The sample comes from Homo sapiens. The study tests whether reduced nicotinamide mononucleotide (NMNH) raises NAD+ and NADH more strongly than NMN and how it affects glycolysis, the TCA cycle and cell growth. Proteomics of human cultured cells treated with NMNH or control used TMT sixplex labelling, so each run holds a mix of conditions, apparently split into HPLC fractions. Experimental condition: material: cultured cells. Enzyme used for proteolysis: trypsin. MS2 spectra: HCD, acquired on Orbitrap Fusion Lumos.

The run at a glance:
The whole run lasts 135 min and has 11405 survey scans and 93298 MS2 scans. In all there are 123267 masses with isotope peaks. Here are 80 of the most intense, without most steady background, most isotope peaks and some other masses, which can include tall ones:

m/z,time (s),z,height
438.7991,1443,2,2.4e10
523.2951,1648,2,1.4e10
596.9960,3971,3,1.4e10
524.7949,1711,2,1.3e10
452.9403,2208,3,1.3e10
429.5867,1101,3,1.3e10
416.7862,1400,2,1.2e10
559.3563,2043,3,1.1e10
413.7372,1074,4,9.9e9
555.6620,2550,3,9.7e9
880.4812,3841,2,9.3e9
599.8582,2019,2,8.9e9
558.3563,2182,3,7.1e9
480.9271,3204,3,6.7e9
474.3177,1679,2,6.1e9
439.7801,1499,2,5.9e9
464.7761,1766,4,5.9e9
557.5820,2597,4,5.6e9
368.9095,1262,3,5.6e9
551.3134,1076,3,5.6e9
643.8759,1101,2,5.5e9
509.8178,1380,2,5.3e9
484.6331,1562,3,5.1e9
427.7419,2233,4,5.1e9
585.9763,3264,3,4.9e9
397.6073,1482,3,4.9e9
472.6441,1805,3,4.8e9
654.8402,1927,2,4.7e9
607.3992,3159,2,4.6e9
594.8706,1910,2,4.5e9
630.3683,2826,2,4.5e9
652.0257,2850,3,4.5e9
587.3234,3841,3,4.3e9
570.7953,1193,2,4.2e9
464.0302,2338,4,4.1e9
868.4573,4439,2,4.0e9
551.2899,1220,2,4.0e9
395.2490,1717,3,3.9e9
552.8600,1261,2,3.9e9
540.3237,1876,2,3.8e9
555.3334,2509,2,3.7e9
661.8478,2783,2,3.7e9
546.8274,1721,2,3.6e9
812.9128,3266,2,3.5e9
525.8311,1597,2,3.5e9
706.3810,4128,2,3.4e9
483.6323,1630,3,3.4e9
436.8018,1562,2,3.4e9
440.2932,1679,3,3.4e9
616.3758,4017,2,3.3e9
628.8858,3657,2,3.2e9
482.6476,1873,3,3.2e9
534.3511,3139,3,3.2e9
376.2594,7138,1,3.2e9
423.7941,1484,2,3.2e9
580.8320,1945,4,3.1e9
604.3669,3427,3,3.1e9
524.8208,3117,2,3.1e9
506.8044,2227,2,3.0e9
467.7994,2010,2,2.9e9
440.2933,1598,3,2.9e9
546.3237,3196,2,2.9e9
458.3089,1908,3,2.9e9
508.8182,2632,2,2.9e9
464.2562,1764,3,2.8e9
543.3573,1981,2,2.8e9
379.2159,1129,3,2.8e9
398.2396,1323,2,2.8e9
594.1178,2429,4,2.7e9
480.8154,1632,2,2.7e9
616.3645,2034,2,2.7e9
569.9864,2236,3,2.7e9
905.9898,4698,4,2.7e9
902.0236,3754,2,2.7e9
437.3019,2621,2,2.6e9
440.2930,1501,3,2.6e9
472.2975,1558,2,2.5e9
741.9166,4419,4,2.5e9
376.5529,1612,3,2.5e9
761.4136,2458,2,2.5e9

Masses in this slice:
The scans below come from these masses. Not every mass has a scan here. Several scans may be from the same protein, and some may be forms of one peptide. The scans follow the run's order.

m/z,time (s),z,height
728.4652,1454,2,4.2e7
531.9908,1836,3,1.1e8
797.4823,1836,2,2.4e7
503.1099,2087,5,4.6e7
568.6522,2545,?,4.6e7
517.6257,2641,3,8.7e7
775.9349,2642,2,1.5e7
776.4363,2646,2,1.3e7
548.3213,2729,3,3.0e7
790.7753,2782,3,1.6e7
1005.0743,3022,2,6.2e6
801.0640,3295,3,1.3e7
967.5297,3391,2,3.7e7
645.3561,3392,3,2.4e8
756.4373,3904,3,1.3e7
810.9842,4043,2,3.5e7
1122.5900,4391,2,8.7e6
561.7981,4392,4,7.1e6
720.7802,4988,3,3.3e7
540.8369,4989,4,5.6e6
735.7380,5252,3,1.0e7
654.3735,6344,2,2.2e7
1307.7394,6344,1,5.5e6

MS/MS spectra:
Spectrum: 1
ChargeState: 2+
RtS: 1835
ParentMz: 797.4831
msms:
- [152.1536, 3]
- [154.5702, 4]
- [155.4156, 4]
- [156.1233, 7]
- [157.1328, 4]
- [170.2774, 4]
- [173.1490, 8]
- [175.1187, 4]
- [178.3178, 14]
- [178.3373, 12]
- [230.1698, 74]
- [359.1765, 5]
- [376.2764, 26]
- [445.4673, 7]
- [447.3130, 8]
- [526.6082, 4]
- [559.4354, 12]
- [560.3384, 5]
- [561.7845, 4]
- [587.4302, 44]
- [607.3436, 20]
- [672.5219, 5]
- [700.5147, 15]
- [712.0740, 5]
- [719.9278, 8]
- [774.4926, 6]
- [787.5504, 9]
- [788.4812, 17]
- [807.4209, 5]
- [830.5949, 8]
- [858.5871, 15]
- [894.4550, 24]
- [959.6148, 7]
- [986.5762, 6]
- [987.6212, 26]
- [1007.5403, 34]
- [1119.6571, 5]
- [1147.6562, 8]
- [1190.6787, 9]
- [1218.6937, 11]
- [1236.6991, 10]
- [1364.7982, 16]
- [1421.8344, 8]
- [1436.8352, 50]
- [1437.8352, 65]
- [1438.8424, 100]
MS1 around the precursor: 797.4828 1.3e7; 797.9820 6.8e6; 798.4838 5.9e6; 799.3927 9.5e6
Fragment ions: intact tag = 230.1698 | y1 = 376.2764 | y2 = 447.3130 | a1 = 559.4354 | b1 = 587.4302 | y3 = 607.3436 | a2 = 672.5219 | b2 = 700.5147 | b3 = 787.5504 | precursor-H2O^2+ = 788.4812 | y5 = 807.4209 | b4 = 858.5871 | y6 = 894.4550 | b5 = 987.6212 | y7 = 1007.5403 | a6 = 1119.6571 | b6 = 1147.6562 | b7 = 1218.6937
Proposed sequence: (tmt)-K(tmt)LSAEC(cam)AK(tmt) 99%
Source protein: Insulin-degrading enzyme (IDE, P14735)

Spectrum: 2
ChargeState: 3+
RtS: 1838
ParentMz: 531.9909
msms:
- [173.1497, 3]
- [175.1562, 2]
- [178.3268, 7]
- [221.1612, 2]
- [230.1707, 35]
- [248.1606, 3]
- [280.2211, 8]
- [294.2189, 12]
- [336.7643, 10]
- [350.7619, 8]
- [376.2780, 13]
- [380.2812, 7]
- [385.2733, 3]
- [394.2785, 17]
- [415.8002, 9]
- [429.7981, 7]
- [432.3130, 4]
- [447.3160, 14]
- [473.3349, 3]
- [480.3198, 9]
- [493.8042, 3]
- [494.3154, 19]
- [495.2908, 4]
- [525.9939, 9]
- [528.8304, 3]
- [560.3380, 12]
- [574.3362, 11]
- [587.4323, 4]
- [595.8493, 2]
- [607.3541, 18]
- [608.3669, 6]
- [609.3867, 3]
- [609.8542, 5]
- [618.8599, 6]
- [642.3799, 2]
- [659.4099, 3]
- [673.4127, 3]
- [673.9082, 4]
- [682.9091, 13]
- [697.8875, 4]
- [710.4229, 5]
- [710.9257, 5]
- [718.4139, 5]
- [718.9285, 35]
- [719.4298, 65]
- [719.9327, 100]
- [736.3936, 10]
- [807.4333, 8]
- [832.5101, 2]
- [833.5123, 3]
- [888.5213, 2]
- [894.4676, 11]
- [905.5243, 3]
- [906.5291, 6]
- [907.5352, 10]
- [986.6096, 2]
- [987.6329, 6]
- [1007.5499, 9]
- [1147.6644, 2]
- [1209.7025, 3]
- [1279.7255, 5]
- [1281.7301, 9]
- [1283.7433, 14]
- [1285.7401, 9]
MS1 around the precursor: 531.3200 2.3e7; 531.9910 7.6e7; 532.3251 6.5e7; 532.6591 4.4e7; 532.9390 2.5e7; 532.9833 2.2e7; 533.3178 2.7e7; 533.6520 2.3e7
Same neutral mass as scan 1, in a different charge state and at about the same time. The peaks in common include that scan's b5, b6, y1, y2, y3, y5, y6 and y7.
Fragment ions: intact tag = 230.1707 | b1^2+ = 294.2189 | b2^2+ = 350.7619 | y1 = 376.2780 | b3-H2O^2+ = 385.2733 | b3^2+ = 394.2785 | b4^2+ = 429.7981 | y2 = 447.3160 | b5^2+ = 494.3154 | precursor-H2O^3+ = 525.9939 | b6^2+ = 574.3362 | b1 = 587.4323 | y3 = 607.3541 | b7^2+ = 609.8542 | y4 = 736.3936 | y5 = 807.4333 | y6 = 894.4676 | b5 = 987.6329 | y7 = 1007.5499 | b6 = 1147.6644
Proposed sequence: (tmt)-K(tmt)LSAEC(cam)AK(tmt) 99%
Source protein: Insulin-degrading enzyme (IDE, P14735)

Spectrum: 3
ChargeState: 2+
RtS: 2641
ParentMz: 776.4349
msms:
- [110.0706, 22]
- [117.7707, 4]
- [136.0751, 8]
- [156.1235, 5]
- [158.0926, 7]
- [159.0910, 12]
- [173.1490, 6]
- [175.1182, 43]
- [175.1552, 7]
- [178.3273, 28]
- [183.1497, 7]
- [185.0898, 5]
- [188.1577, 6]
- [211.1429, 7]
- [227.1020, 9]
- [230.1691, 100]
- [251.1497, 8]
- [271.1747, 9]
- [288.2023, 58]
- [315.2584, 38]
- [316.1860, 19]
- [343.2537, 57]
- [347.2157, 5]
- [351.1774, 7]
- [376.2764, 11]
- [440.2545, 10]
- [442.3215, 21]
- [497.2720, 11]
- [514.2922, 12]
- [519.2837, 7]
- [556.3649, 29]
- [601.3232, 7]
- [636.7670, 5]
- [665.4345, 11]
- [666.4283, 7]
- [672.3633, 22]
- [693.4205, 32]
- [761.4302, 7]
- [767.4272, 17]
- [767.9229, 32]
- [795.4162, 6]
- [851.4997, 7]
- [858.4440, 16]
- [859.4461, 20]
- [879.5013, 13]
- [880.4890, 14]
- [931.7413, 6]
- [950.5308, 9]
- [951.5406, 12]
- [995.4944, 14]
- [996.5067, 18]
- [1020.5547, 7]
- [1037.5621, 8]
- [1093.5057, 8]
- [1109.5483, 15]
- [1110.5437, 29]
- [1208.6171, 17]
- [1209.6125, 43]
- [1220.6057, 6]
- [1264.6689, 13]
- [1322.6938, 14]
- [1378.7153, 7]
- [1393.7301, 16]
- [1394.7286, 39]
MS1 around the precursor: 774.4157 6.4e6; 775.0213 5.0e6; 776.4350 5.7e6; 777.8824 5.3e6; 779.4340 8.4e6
Fragment ions: imm(H) = 110.0706 | y1-NH3 = 158.0926 | imm(W) = 159.0910 | y1 = 175.1182 | int. SP = 185.0898 | int. PE = 227.1020 | intact tag = 230.1691 | y2-NH3 = 271.1747 | y2 = 288.2023 | a1 = 315.2584 | b1 = 343.2537 | int. VNH = 351.1774 | b5^2+ = 440.2545 | b2 = 442.3215 | y4-NH3 = 497.2720 | y4 = 514.2922 | b7^2+ = 519.2837 | b3 = 556.3649 | y5 = 601.3232 | y6 = 672.3633 | b4 = 693.4205 | precursor-NH3^2+ = 767.4272 | precursor-NH3^2+ isotope = 767.9229 | a5 = 851.4997 | y7 = 858.4440 | y7 isotope = 859.4461 | b5 = 879.5013 | b6 = 950.5308 | b6 isotope = 951.5406 | y8 = 995.4944 | y8 isotope = 996.5067 | b7-NH3 = 1020.5547 | b7 = 1037.5621 | y9 = 1109.5483 | y9 isotope = 1110.5437 | y10 = 1208.6171 | y10 isotope = 1209.6125
Proposed sequence: (tmt)-IVNHWASPELR picked at isotope +1 99%
Source protein: Protein transport protein Sec16A (SEC16A, O15027)

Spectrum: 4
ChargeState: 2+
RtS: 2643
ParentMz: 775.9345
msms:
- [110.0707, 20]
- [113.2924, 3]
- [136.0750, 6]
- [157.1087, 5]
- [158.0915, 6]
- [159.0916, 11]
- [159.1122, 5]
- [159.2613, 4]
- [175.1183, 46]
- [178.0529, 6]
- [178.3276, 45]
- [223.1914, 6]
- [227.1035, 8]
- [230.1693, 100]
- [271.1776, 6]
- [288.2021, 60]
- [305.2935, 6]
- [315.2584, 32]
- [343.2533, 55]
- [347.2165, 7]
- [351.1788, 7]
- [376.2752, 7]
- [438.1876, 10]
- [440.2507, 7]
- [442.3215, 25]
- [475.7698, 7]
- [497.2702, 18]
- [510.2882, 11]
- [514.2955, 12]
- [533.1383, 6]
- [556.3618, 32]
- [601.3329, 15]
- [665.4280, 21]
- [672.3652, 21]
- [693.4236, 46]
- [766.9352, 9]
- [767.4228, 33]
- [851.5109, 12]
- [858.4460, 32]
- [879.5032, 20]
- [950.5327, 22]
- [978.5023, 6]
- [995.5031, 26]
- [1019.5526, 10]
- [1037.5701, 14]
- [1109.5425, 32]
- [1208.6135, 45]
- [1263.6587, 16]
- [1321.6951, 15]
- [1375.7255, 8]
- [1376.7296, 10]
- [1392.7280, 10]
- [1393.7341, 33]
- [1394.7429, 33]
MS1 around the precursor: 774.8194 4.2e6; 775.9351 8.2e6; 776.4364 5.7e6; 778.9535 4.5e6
Fragment ions: imm(H) = 110.0707 | y1-H2O = 157.1087 | y1-NH3 = 158.0915 | imm(W) = 159.0916 | y1 = 175.1183 | int. PE = 227.1035 | intact tag = 230.1693 | y2-NH3 = 271.1776 | y2 = 288.2021 | a1 = 315.2584 | b1 = 343.2533 | int. VNH = 351.1788 | int. NHW = 438.1876 | b5^2+ = 440.2507 | b2 = 442.3215 | b6^2+ = 475.7698 | y4-NH3 = 497.2702 | b7-H2O^2+ = 510.2882 | y4 = 514.2955 | b3 = 556.3618 | y5 = 601.3329 | a4 = 665.4280 | y6 = 672.3652 | b4 = 693.4236 | precursor-H2O^2+ = 766.9352 | precursor-NH3^2+ = 767.4228 | a5 = 851.5109 | y7 = 858.4460 | b5 = 879.5032 | b6 = 950.5327 | y8 = 995.5031 | b7-H2O = 1019.5526 | b7 = 1037.5701 | y9 = 1109.5425 | y10 = 1208.6135 | b9 = 1263.6587 | b10 = 1376.7296
Proposed sequence: (tmt)-IVNHWASPELR 99%
Source protein: Protein transport protein Sec16A (SEC16A, O15027)

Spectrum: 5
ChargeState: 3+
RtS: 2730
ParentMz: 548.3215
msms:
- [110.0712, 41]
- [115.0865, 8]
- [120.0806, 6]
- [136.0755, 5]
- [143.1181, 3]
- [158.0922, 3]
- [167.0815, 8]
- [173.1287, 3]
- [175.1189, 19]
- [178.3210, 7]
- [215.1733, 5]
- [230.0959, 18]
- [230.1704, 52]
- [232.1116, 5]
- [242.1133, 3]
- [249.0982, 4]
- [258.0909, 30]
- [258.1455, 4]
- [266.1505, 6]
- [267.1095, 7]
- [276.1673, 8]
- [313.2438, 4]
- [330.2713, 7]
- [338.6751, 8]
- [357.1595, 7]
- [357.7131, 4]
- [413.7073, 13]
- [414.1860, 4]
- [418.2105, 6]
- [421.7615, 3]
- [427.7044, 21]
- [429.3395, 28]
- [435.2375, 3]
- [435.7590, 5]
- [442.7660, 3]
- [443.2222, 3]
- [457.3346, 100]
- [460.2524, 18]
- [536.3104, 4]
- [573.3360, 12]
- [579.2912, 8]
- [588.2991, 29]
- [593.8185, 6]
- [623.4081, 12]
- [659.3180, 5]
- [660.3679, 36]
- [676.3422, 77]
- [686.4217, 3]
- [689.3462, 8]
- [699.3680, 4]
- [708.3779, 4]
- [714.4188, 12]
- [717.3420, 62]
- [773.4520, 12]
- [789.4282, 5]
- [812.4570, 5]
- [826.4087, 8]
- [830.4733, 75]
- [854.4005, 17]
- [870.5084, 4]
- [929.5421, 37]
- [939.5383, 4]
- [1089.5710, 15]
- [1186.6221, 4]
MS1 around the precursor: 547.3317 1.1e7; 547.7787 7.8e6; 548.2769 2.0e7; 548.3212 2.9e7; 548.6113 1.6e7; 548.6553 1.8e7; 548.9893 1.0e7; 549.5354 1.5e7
Fragment ions: none made
Proposed sequence: unassigned
A peptide near this m/z would explain some peaks: (tmt)-WGDEHIPGSPYR, 3+, precursor 548.28. Ions: y1 = 175.1189 | y3 = 435.2375 | y5 = 579.2912 | b3 = 588.2991 | y6 = 676.3422 | b4 = 717.3420 | y7 = 789.4282 | b5 = 854.4005

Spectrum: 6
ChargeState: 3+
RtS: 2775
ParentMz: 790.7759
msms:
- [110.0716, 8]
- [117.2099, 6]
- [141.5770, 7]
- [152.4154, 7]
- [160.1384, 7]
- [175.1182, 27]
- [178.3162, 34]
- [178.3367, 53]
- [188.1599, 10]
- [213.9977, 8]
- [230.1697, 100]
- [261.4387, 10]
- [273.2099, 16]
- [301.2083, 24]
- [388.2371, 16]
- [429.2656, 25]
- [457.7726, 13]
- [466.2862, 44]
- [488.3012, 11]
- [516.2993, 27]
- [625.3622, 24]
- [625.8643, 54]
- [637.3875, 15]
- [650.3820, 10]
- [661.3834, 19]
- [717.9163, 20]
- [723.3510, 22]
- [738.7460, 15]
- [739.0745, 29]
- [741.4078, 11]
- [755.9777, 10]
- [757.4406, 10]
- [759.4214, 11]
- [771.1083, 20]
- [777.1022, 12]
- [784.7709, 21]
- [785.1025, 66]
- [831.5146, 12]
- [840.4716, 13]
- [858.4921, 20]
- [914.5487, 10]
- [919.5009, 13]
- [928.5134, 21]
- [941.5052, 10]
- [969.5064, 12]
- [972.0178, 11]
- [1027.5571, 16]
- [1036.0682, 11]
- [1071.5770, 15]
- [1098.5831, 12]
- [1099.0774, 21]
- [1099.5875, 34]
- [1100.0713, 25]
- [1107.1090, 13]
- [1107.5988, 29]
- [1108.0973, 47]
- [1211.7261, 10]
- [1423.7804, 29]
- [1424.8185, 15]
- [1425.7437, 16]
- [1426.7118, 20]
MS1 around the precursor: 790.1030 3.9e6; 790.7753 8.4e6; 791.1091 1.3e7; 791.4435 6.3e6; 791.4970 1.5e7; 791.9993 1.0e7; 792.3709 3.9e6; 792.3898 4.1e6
Fragment ions: y1 = 175.1182 | intact tag = 230.1697 | a1 = 273.2099 | b1 = 301.2083 | y4^2+ = 388.2371 | b2 = 429.2656 | y5-NH3^2+ = 457.7726 | y5^2+ = 466.2862 | a3 = 488.3012 | b3 = 516.2993 | b6 = 741.4078 | y4-H2O = 757.4406 | precursor-H2O^3+ = 784.7709 | precursor-NH3^3+ = 785.1025 | b7 = 840.4716 | y5-NH3 = 914.5487 | y14-NH3^2+ = 919.5009 | b8 = 969.5064 | b9 = 1098.5831
Proposed sequence: (tmt)-AQSPGAVEEILDRENK(tmt)R 99%
Source protein: BET1-like protein (BET1L, Q9NYM9)

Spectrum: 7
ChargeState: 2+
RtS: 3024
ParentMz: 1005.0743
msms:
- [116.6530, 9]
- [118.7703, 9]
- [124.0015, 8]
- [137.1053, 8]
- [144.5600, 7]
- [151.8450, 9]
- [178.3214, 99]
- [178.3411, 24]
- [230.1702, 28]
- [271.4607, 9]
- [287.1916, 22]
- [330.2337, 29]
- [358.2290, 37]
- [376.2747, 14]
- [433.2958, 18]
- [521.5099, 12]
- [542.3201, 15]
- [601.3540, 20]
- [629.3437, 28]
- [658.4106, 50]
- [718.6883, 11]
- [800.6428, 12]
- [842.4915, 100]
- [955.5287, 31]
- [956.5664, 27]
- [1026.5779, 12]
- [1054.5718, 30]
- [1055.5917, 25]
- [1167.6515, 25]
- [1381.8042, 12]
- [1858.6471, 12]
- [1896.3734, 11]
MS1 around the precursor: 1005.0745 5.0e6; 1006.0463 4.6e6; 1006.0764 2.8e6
Fragment ions: intact tag = 230.1702 | b1 = 287.1916 | a2 = 330.2337 | b2 = 358.2290 | y1 = 376.2747 | y2 = 433.2958 | a5 = 601.3540 | b5 = 629.3437 | y4 = 658.4106 | y6 = 842.4915 | a10 = 1026.5779 | b10 = 1054.5718 | b11 = 1167.6515
Proposed sequence: (tmt)-GAPSSPATGVLPSPQGK(tmt) 99%
Source protein: Nucleoporin NUP188 (NUP188, Q5SRE5)

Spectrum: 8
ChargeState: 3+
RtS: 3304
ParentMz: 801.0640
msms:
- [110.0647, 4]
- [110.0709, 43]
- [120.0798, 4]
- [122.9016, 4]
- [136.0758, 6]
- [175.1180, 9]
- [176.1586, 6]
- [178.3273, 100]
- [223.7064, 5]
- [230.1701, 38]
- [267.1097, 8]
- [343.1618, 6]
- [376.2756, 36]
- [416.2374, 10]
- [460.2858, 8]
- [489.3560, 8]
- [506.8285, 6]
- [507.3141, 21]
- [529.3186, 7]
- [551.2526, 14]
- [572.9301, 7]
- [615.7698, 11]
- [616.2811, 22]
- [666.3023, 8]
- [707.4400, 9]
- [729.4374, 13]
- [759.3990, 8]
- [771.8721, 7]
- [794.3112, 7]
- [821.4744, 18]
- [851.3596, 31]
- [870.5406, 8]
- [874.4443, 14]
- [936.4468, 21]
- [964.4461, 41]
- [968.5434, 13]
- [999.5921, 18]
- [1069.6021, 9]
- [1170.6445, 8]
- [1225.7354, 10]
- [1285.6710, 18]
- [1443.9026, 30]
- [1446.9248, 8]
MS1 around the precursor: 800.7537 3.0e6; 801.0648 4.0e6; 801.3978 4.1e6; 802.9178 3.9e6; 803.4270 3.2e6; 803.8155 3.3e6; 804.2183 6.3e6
Fragment ions: none made
Proposed sequence: none found

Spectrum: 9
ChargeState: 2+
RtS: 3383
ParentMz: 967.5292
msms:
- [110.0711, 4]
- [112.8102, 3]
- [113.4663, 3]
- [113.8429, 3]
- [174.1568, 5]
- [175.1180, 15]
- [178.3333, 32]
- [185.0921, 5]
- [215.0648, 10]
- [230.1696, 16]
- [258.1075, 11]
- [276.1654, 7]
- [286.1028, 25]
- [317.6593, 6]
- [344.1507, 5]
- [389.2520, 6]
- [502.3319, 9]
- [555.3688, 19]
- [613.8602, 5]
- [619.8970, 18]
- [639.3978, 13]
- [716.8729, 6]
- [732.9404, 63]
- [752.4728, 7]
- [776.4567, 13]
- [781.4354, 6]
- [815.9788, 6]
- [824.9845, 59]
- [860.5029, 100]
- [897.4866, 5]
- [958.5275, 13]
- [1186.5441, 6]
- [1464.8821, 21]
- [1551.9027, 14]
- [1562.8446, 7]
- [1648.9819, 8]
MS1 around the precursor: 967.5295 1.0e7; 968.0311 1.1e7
Fragment ions: imm(H) = 110.0711 | y1 = 175.1180 | int. PS = 185.0921 | b2 = 215.0648 | intact tag = 230.1696 | a3 = 258.1075 | y2 = 276.1654 | b3 = 286.1028 | y3 = 389.2520 | y4 = 502.3319 | y7^2+ = 555.3688 | y8^2+ = 619.8970 | y5 = 639.3978 | b11^2+ = 716.8729 | y10^2+ = 732.9404 | y6 = 752.4728 | y11^2+ = 776.4567 | y12-H2O^2+ = 815.9788 | y12^2+ = 824.9845 | y13^2+ = 860.5029 | int. PSPEEK(tmt) = 897.4866 | precursor-H2O^2+ = 958.5275 | y10 = 1464.8821 | y11 = 1551.9027 | y12 = 1648.9819
Proposed sequence: (ac)-GDAPSPEEK(tmt)LHLITR 99%
Source protein: Tyrosine--tRNA ligase, cytoplasmic (YARS1, P54577)

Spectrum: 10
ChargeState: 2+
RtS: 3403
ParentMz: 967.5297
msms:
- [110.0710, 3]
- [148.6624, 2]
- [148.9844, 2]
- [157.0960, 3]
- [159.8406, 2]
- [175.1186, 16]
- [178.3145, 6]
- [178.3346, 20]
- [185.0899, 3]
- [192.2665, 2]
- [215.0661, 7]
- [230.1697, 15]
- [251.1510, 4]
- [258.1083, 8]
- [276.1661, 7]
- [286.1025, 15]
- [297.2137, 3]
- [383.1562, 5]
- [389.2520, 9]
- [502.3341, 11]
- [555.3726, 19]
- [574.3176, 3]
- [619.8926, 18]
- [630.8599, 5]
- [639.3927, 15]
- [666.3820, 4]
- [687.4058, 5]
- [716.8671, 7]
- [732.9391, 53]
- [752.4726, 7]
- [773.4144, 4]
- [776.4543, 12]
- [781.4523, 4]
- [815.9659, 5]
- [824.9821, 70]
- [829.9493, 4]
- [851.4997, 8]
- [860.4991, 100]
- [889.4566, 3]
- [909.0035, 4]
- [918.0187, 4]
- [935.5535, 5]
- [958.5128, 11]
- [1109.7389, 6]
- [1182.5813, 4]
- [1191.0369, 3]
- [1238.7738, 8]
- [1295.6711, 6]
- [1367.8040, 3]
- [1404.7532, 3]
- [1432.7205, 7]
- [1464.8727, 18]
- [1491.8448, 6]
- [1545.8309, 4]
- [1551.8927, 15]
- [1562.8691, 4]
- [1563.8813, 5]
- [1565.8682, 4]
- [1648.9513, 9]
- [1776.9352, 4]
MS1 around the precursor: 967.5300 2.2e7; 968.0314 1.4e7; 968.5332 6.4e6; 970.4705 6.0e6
Same precursor as scan 9 and at about the same time. The peaks in common include that scan's y8^2+, y10, y10^2+, y11, y11^2+, y12, y12^2+ and y13^2+.
Fragment ions: imm(H) = 110.0710 | int. PS-CO = 157.0960 | y1 = 175.1186 | int. PS = 185.0899 | b2 = 215.0661 | intact tag = 230.1697 | int. LH = 251.1510 | a3 = 258.1083 | y2 = 276.1661 | b3 = 286.1025 | b4 = 383.1562 | y3 = 389.2520 | y4 = 502.3341 | y7^2+ = 555.3726 | y8^2+ = 619.8926 | y5 = 639.3927 | b11^2+ = 716.8671 | y10^2+ = 732.9391 | y6 = 752.4726 | b12^2+ = 773.4144 | y11^2+ = 776.4543 | y12^2+ = 824.9821 | b13^2+ = 829.9493 | y13-H2O^2+ = 851.4997 | y13^2+ = 860.4991 | y14-H2O^2+ = 909.0035 | y14^2+ = 918.0187 | y7 = 1109.7389 | b9 = 1182.5813 | y8 = 1238.7738 | b10 = 1295.6711 | b11 = 1432.7205 | y10 = 1464.8727 | y11 = 1551.8927 | y12 = 1648.9513
Proposed sequence: (ac)-GDAPSPEEK(tmt)LHLITR 99%
Source protein: Tyrosine--tRNA ligase, cytoplasmic (YARS1, P54577)

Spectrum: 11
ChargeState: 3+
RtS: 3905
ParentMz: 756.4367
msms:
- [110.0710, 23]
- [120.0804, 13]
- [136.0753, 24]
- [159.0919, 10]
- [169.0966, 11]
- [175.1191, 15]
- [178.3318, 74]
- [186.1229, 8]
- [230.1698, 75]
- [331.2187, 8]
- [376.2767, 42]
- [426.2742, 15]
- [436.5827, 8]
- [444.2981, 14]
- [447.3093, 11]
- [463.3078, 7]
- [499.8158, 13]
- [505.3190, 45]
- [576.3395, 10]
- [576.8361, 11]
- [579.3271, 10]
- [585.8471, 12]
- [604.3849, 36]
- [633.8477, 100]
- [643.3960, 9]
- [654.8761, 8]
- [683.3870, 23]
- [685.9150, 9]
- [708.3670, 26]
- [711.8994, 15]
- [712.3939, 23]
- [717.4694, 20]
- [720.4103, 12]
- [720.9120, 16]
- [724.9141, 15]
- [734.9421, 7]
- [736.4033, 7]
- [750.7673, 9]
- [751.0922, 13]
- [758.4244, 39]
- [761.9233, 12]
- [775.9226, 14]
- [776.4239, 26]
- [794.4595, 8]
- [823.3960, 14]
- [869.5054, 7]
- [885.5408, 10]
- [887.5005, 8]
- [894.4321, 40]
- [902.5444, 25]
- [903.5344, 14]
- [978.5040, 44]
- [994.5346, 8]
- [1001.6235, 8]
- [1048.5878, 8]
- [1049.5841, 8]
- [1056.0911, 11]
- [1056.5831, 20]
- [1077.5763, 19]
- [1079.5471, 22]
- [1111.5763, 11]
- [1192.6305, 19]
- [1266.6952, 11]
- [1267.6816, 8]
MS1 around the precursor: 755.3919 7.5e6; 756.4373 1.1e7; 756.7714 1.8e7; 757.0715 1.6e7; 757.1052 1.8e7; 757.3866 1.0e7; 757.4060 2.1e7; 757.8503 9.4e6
Fragment ions: imm(Y) = 136.0753 | imm(W) = 159.0919 | intact tag = 230.1698 | y1 = 376.2767 | b3^2+ = 426.2742 | y2 = 505.3190 | b5^2+ = 576.3395 | b5^2+ isotope = 576.8361 | y3 = 604.3849 | b6^2+ = 633.8477 | b7^2+ = 683.3870 | b8^2+ = 711.8994 | y4 = 717.4694 | precursor-NH3^3+ = 750.7673 | b9^2+ = 775.9226 | y6-NH3 = 885.5408 | y6 = 902.5444 | y7 = 1001.6235 | b6 = 1266.6952
Proposed sequence: (tmt)-K(tmt)YTWNDVGQLVEK(tmt) 99%
Source protein: Glycogen debranching enzyme (AGL, P35573)

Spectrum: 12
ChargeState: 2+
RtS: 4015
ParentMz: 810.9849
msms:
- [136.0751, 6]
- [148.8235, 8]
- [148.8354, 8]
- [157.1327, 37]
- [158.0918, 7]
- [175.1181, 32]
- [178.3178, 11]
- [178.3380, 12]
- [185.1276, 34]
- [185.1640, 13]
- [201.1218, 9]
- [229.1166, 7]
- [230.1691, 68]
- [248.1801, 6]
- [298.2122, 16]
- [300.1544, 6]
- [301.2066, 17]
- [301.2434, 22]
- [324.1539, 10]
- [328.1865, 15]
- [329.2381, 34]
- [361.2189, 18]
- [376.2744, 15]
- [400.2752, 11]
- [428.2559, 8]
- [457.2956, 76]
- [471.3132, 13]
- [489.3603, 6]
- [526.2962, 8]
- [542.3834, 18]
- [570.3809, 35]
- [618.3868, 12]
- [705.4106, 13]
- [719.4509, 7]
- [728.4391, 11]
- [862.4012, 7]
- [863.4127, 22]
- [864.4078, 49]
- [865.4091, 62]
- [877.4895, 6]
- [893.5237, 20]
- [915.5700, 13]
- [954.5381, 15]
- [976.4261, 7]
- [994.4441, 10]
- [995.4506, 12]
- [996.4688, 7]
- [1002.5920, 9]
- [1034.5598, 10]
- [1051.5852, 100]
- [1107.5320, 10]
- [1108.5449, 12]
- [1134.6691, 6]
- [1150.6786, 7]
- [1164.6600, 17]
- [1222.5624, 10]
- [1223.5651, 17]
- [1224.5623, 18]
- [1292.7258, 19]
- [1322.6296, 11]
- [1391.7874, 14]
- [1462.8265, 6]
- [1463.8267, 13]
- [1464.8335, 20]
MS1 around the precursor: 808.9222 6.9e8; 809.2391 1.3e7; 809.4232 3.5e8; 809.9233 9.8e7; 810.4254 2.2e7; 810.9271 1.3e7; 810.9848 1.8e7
Fragment ions: y1-NH3 = 158.0918 | y1 = 175.1181 | intact tag = 230.1691 | a1 = 301.2434 | int. PPE = 324.1539 | b1 = 329.2381 | b2 = 457.2956 | y9^2+ = 526.2962 | a3 = 542.3834 | b3 = 570.3809 | y6 = 728.4391 | b6 = 893.5237 | y8 = 954.5381 | y9-NH3 = 1034.5598 | y9 = 1051.5852 | b8 = 1134.6691 | y10 = 1164.6600 | y11 = 1292.7258
Proposed sequence: (tmt)-VQLPPEIQLAQR 99%
Source protein: Ribosomal RNA processing protein 1 homolog A (RRP1, P56182)

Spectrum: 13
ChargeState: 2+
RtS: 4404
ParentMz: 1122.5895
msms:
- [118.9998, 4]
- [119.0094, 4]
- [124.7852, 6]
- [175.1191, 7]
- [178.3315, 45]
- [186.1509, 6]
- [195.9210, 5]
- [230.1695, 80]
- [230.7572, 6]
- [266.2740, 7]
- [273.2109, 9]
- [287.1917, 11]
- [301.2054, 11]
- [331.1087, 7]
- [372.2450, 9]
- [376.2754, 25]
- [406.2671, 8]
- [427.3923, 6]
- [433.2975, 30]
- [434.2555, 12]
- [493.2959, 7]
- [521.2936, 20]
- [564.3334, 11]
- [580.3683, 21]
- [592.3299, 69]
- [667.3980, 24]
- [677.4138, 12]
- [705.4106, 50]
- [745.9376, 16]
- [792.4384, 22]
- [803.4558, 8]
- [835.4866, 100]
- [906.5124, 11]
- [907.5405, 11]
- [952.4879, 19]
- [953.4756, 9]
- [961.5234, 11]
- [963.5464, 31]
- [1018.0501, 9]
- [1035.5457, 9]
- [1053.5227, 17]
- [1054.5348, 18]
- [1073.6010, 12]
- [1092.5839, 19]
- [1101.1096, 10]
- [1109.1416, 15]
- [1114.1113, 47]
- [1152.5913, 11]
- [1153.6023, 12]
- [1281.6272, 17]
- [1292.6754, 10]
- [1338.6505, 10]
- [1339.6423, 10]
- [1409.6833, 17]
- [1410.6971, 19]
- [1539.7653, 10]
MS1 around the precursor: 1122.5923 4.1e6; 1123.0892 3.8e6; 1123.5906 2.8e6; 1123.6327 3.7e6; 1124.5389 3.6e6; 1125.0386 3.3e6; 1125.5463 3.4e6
Fragment ions: intact tag = 230.1695 | b1 = 287.1917 | y1 = 376.2754 | a2 = 406.2671 | y2 = 433.2975 | b2 = 434.2555 | a3 = 493.2959 | b3 = 521.2936 | a4 = 564.3334 | y3 = 580.3683 | b4 = 592.3299 | y4 = 667.3980 | a5 = 677.4138 | b5 = 705.4106 | b6 = 792.4384 | y6 = 835.4866 | y7 = 906.5124 | b7 = 952.4879 | y8 = 963.5464 | b8 = 1053.5227 | b8 isotope = 1054.5348 | y9 = 1092.5839 | b9 = 1152.5913 | b9 isotope = 1153.6023 | b10 = 1281.6272 | b11 = 1338.6505 | b11 isotope = 1339.6423 | b12 = 1409.6833 | b12 isotope = 1410.6971 | y13 = 1539.7653
Proposed sequence: (tmt)-GFSAISC(cam)TVEGAPASFGK(tmt) 99%
Source protein: Multivesicular body subunit 12A (MVB12A, Q96EY5)

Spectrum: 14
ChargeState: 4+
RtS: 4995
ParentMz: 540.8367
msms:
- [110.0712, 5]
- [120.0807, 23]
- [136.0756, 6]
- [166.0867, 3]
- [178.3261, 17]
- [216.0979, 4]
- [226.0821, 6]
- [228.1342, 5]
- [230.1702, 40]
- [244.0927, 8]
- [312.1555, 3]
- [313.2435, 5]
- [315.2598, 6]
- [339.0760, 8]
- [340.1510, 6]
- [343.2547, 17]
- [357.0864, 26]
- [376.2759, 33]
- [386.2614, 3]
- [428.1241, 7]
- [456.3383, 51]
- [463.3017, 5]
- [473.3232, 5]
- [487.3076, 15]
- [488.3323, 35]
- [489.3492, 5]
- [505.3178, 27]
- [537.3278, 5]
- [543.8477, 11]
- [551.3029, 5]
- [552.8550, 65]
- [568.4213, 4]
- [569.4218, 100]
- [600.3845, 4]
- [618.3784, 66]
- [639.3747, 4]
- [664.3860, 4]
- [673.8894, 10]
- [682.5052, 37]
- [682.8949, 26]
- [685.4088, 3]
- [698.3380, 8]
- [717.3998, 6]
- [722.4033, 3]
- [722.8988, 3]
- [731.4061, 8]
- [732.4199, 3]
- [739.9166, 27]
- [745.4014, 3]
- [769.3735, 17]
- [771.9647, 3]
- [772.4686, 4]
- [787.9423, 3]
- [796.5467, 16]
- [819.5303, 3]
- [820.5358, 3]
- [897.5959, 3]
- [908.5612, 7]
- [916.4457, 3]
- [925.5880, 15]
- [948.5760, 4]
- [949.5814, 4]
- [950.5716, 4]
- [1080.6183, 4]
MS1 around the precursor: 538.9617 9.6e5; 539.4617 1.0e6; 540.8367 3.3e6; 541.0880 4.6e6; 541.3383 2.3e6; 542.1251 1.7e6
Fragment ions: int. NE-CO = 216.0979 | int. NE-H2O = 226.0821 | int. LN = 228.1342 | intact tag = 230.1702 | int. NE = 244.0927 | a1 = 315.2598 | b1 = 343.2547 | y1 = 376.2759 | b2 = 456.3383 | y2-H2O = 487.3076 | y4^2+ = 488.3323 | y2 = 505.3178 | y5-H2O^2+ = 543.8477 | y5^2+ = 552.8550 | b3 = 569.4218 | y3-H2O = 600.3845 | y6^2+ = 618.3784 | y7-H2O^2+ = 673.8894 | b4 = 682.5052 | y7^2+ = 682.8949 | y8-NH3^2+ = 731.4061 | y8^2+ = 739.9166 | b9^2+ = 771.9647 | b9^2+ isotope = 772.4686 | y9-NH3^2+ = 787.9423 | b5 = 796.5467 | a6 = 897.5959 | b6-NH3 = 908.5612 | b6 = 925.5880
Proposed sequence: (tmt)-ILLLNEMEK(tmt)LEK(tmt) 99%
Source protein: Glycogen debranching enzyme (AGL, P35573)

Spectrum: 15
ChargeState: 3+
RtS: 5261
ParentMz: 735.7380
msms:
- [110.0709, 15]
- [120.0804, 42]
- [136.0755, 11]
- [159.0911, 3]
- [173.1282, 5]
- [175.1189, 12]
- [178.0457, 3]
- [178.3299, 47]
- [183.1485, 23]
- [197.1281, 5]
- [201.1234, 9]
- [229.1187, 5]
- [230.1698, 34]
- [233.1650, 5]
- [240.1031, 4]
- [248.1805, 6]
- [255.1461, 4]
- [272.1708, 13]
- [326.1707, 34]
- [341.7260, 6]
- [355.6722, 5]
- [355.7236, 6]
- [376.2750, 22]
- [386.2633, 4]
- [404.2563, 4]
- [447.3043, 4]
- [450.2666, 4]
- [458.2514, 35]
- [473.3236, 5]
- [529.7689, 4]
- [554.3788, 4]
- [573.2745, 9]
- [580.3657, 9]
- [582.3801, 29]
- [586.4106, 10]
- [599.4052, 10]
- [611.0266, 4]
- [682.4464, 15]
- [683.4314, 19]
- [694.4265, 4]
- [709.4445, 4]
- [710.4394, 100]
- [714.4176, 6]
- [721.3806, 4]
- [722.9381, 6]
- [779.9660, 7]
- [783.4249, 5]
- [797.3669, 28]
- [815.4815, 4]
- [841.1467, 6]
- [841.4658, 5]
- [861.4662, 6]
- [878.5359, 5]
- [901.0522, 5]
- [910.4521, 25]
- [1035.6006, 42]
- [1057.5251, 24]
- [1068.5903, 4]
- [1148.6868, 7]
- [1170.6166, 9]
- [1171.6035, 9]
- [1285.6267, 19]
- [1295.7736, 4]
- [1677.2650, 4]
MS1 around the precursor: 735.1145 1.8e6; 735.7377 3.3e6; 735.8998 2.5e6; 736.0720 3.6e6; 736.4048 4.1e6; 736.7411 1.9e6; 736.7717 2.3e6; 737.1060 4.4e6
Fragment ions: none made
Proposed sequence: no confident match

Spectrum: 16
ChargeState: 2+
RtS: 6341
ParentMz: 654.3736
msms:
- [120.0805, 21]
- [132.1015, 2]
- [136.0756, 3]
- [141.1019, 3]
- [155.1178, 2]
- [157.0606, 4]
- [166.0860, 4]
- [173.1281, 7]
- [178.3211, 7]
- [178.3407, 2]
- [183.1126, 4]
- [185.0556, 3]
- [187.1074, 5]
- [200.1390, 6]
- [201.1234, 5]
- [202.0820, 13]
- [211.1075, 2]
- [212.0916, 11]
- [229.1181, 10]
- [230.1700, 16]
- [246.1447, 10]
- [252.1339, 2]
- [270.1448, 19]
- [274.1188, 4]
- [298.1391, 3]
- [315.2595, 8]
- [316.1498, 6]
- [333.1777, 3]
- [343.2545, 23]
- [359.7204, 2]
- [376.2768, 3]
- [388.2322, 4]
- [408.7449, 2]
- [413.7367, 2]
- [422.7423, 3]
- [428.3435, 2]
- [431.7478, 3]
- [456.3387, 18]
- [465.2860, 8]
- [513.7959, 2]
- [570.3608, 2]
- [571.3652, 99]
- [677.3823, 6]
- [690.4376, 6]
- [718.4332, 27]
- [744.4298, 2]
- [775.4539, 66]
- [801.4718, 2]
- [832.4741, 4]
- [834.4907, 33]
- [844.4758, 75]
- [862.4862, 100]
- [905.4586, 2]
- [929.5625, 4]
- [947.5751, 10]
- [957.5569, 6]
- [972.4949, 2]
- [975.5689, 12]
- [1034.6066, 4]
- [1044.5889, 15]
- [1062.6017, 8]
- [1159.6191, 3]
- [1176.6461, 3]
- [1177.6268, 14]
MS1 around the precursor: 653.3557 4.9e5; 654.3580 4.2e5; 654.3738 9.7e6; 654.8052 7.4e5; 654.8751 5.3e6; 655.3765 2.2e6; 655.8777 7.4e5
Fragment ions: imm(F) = 120.0805 | y1 = 132.1015 | int. SL-CO = 173.1281 | int. SL-H2O = 183.1126 | int. SL = 201.1234 | int. SN = 202.0820 | y2-NH3 = 229.1181 | intact tag = 230.1700 | y2 = 246.1447 | a1 = 315.2595 | y3-NH3 = 316.1498 | y3 = 333.1777 | b1 = 343.2545 | a2 = 428.3435 | b2 = 456.3387 | b3 = 571.3652 | a4 = 690.4376 | b4 = 718.4332 | b5 = 775.4539 | a6 = 834.4907 | b6-H2O = 844.4758 | b6 = 862.4862 | a7 = 947.5751 | b7-H2O = 957.5569 | b7 = 975.5689 | a8 = 1034.6066 | b8-H2O = 1044.5889 | b8 = 1062.6017 | b9-NH3 = 1159.6191 | b9 = 1176.6461
Proposed sequence: (tmt)-LLDFGSLSNL 99%
Source protein: Small ribosomal subunit protein eS17 (RPS17, P08708)

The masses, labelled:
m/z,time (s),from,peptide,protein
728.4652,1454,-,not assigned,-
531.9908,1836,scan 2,(tmt)-K(tmt)LSAEC(cam)AK(tmt),IDE
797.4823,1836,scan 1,(tmt)-K(tmt)LSAEC(cam)AK(tmt),IDE
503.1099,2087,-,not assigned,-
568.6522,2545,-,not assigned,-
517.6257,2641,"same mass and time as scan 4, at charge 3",(tmt)-IVNHWASPELR,SEC16A
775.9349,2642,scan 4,(tmt)-IVNHWASPELR,SEC16A
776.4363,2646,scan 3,(tmt)-IVNHWASPELR picked at isotope +1,SEC16A
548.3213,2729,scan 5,not assigned,-
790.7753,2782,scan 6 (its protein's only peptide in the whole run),(tmt)-AQSPGAVEEILDRENK(tmt)R,BET1L (rests on one peptide)
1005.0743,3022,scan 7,(tmt)-GAPSSPATGVLPSPQGK(tmt),NUP188
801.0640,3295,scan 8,not assigned,-
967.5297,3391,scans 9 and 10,(ac)-GDAPSPEEK(tmt)LHLITR,YARS1
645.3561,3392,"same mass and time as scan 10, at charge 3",(ac)-GDAPSPEEK(tmt)LHLITR,YARS1
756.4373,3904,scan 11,(tmt)-K(tmt)YTWNDVGQLVEK(tmt),AGL
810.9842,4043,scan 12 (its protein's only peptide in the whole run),(tmt)-VQLPPEIQLAQR,RRP1 (rests on one peptide)
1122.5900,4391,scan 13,(tmt)-GFSAISC(cam)TVEGAPASFGK(tmt),MVB12A
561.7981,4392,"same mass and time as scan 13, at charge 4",(tmt)-GFSAISC(cam)TVEGAPASFGK(tmt),MVB12A
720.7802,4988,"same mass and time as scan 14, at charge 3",(tmt)-ILLLNEMEK(tmt)LEK(tmt),AGL
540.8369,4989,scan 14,(tmt)-ILLLNEMEK(tmt)LEK(tmt),AGL
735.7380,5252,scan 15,not assigned,-
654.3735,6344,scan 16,(tmt)-LLDFGSLSNL,RPS17
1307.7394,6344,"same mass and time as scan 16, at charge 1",(tmt)-LLDFGSLSNL,RPS17

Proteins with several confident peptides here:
- Scans 11 and 14: 2 peptides of Glycogen debranching enzyme (AGL, P35573). These scans cover residues 9-20 and 191-203 of its 1532 residues.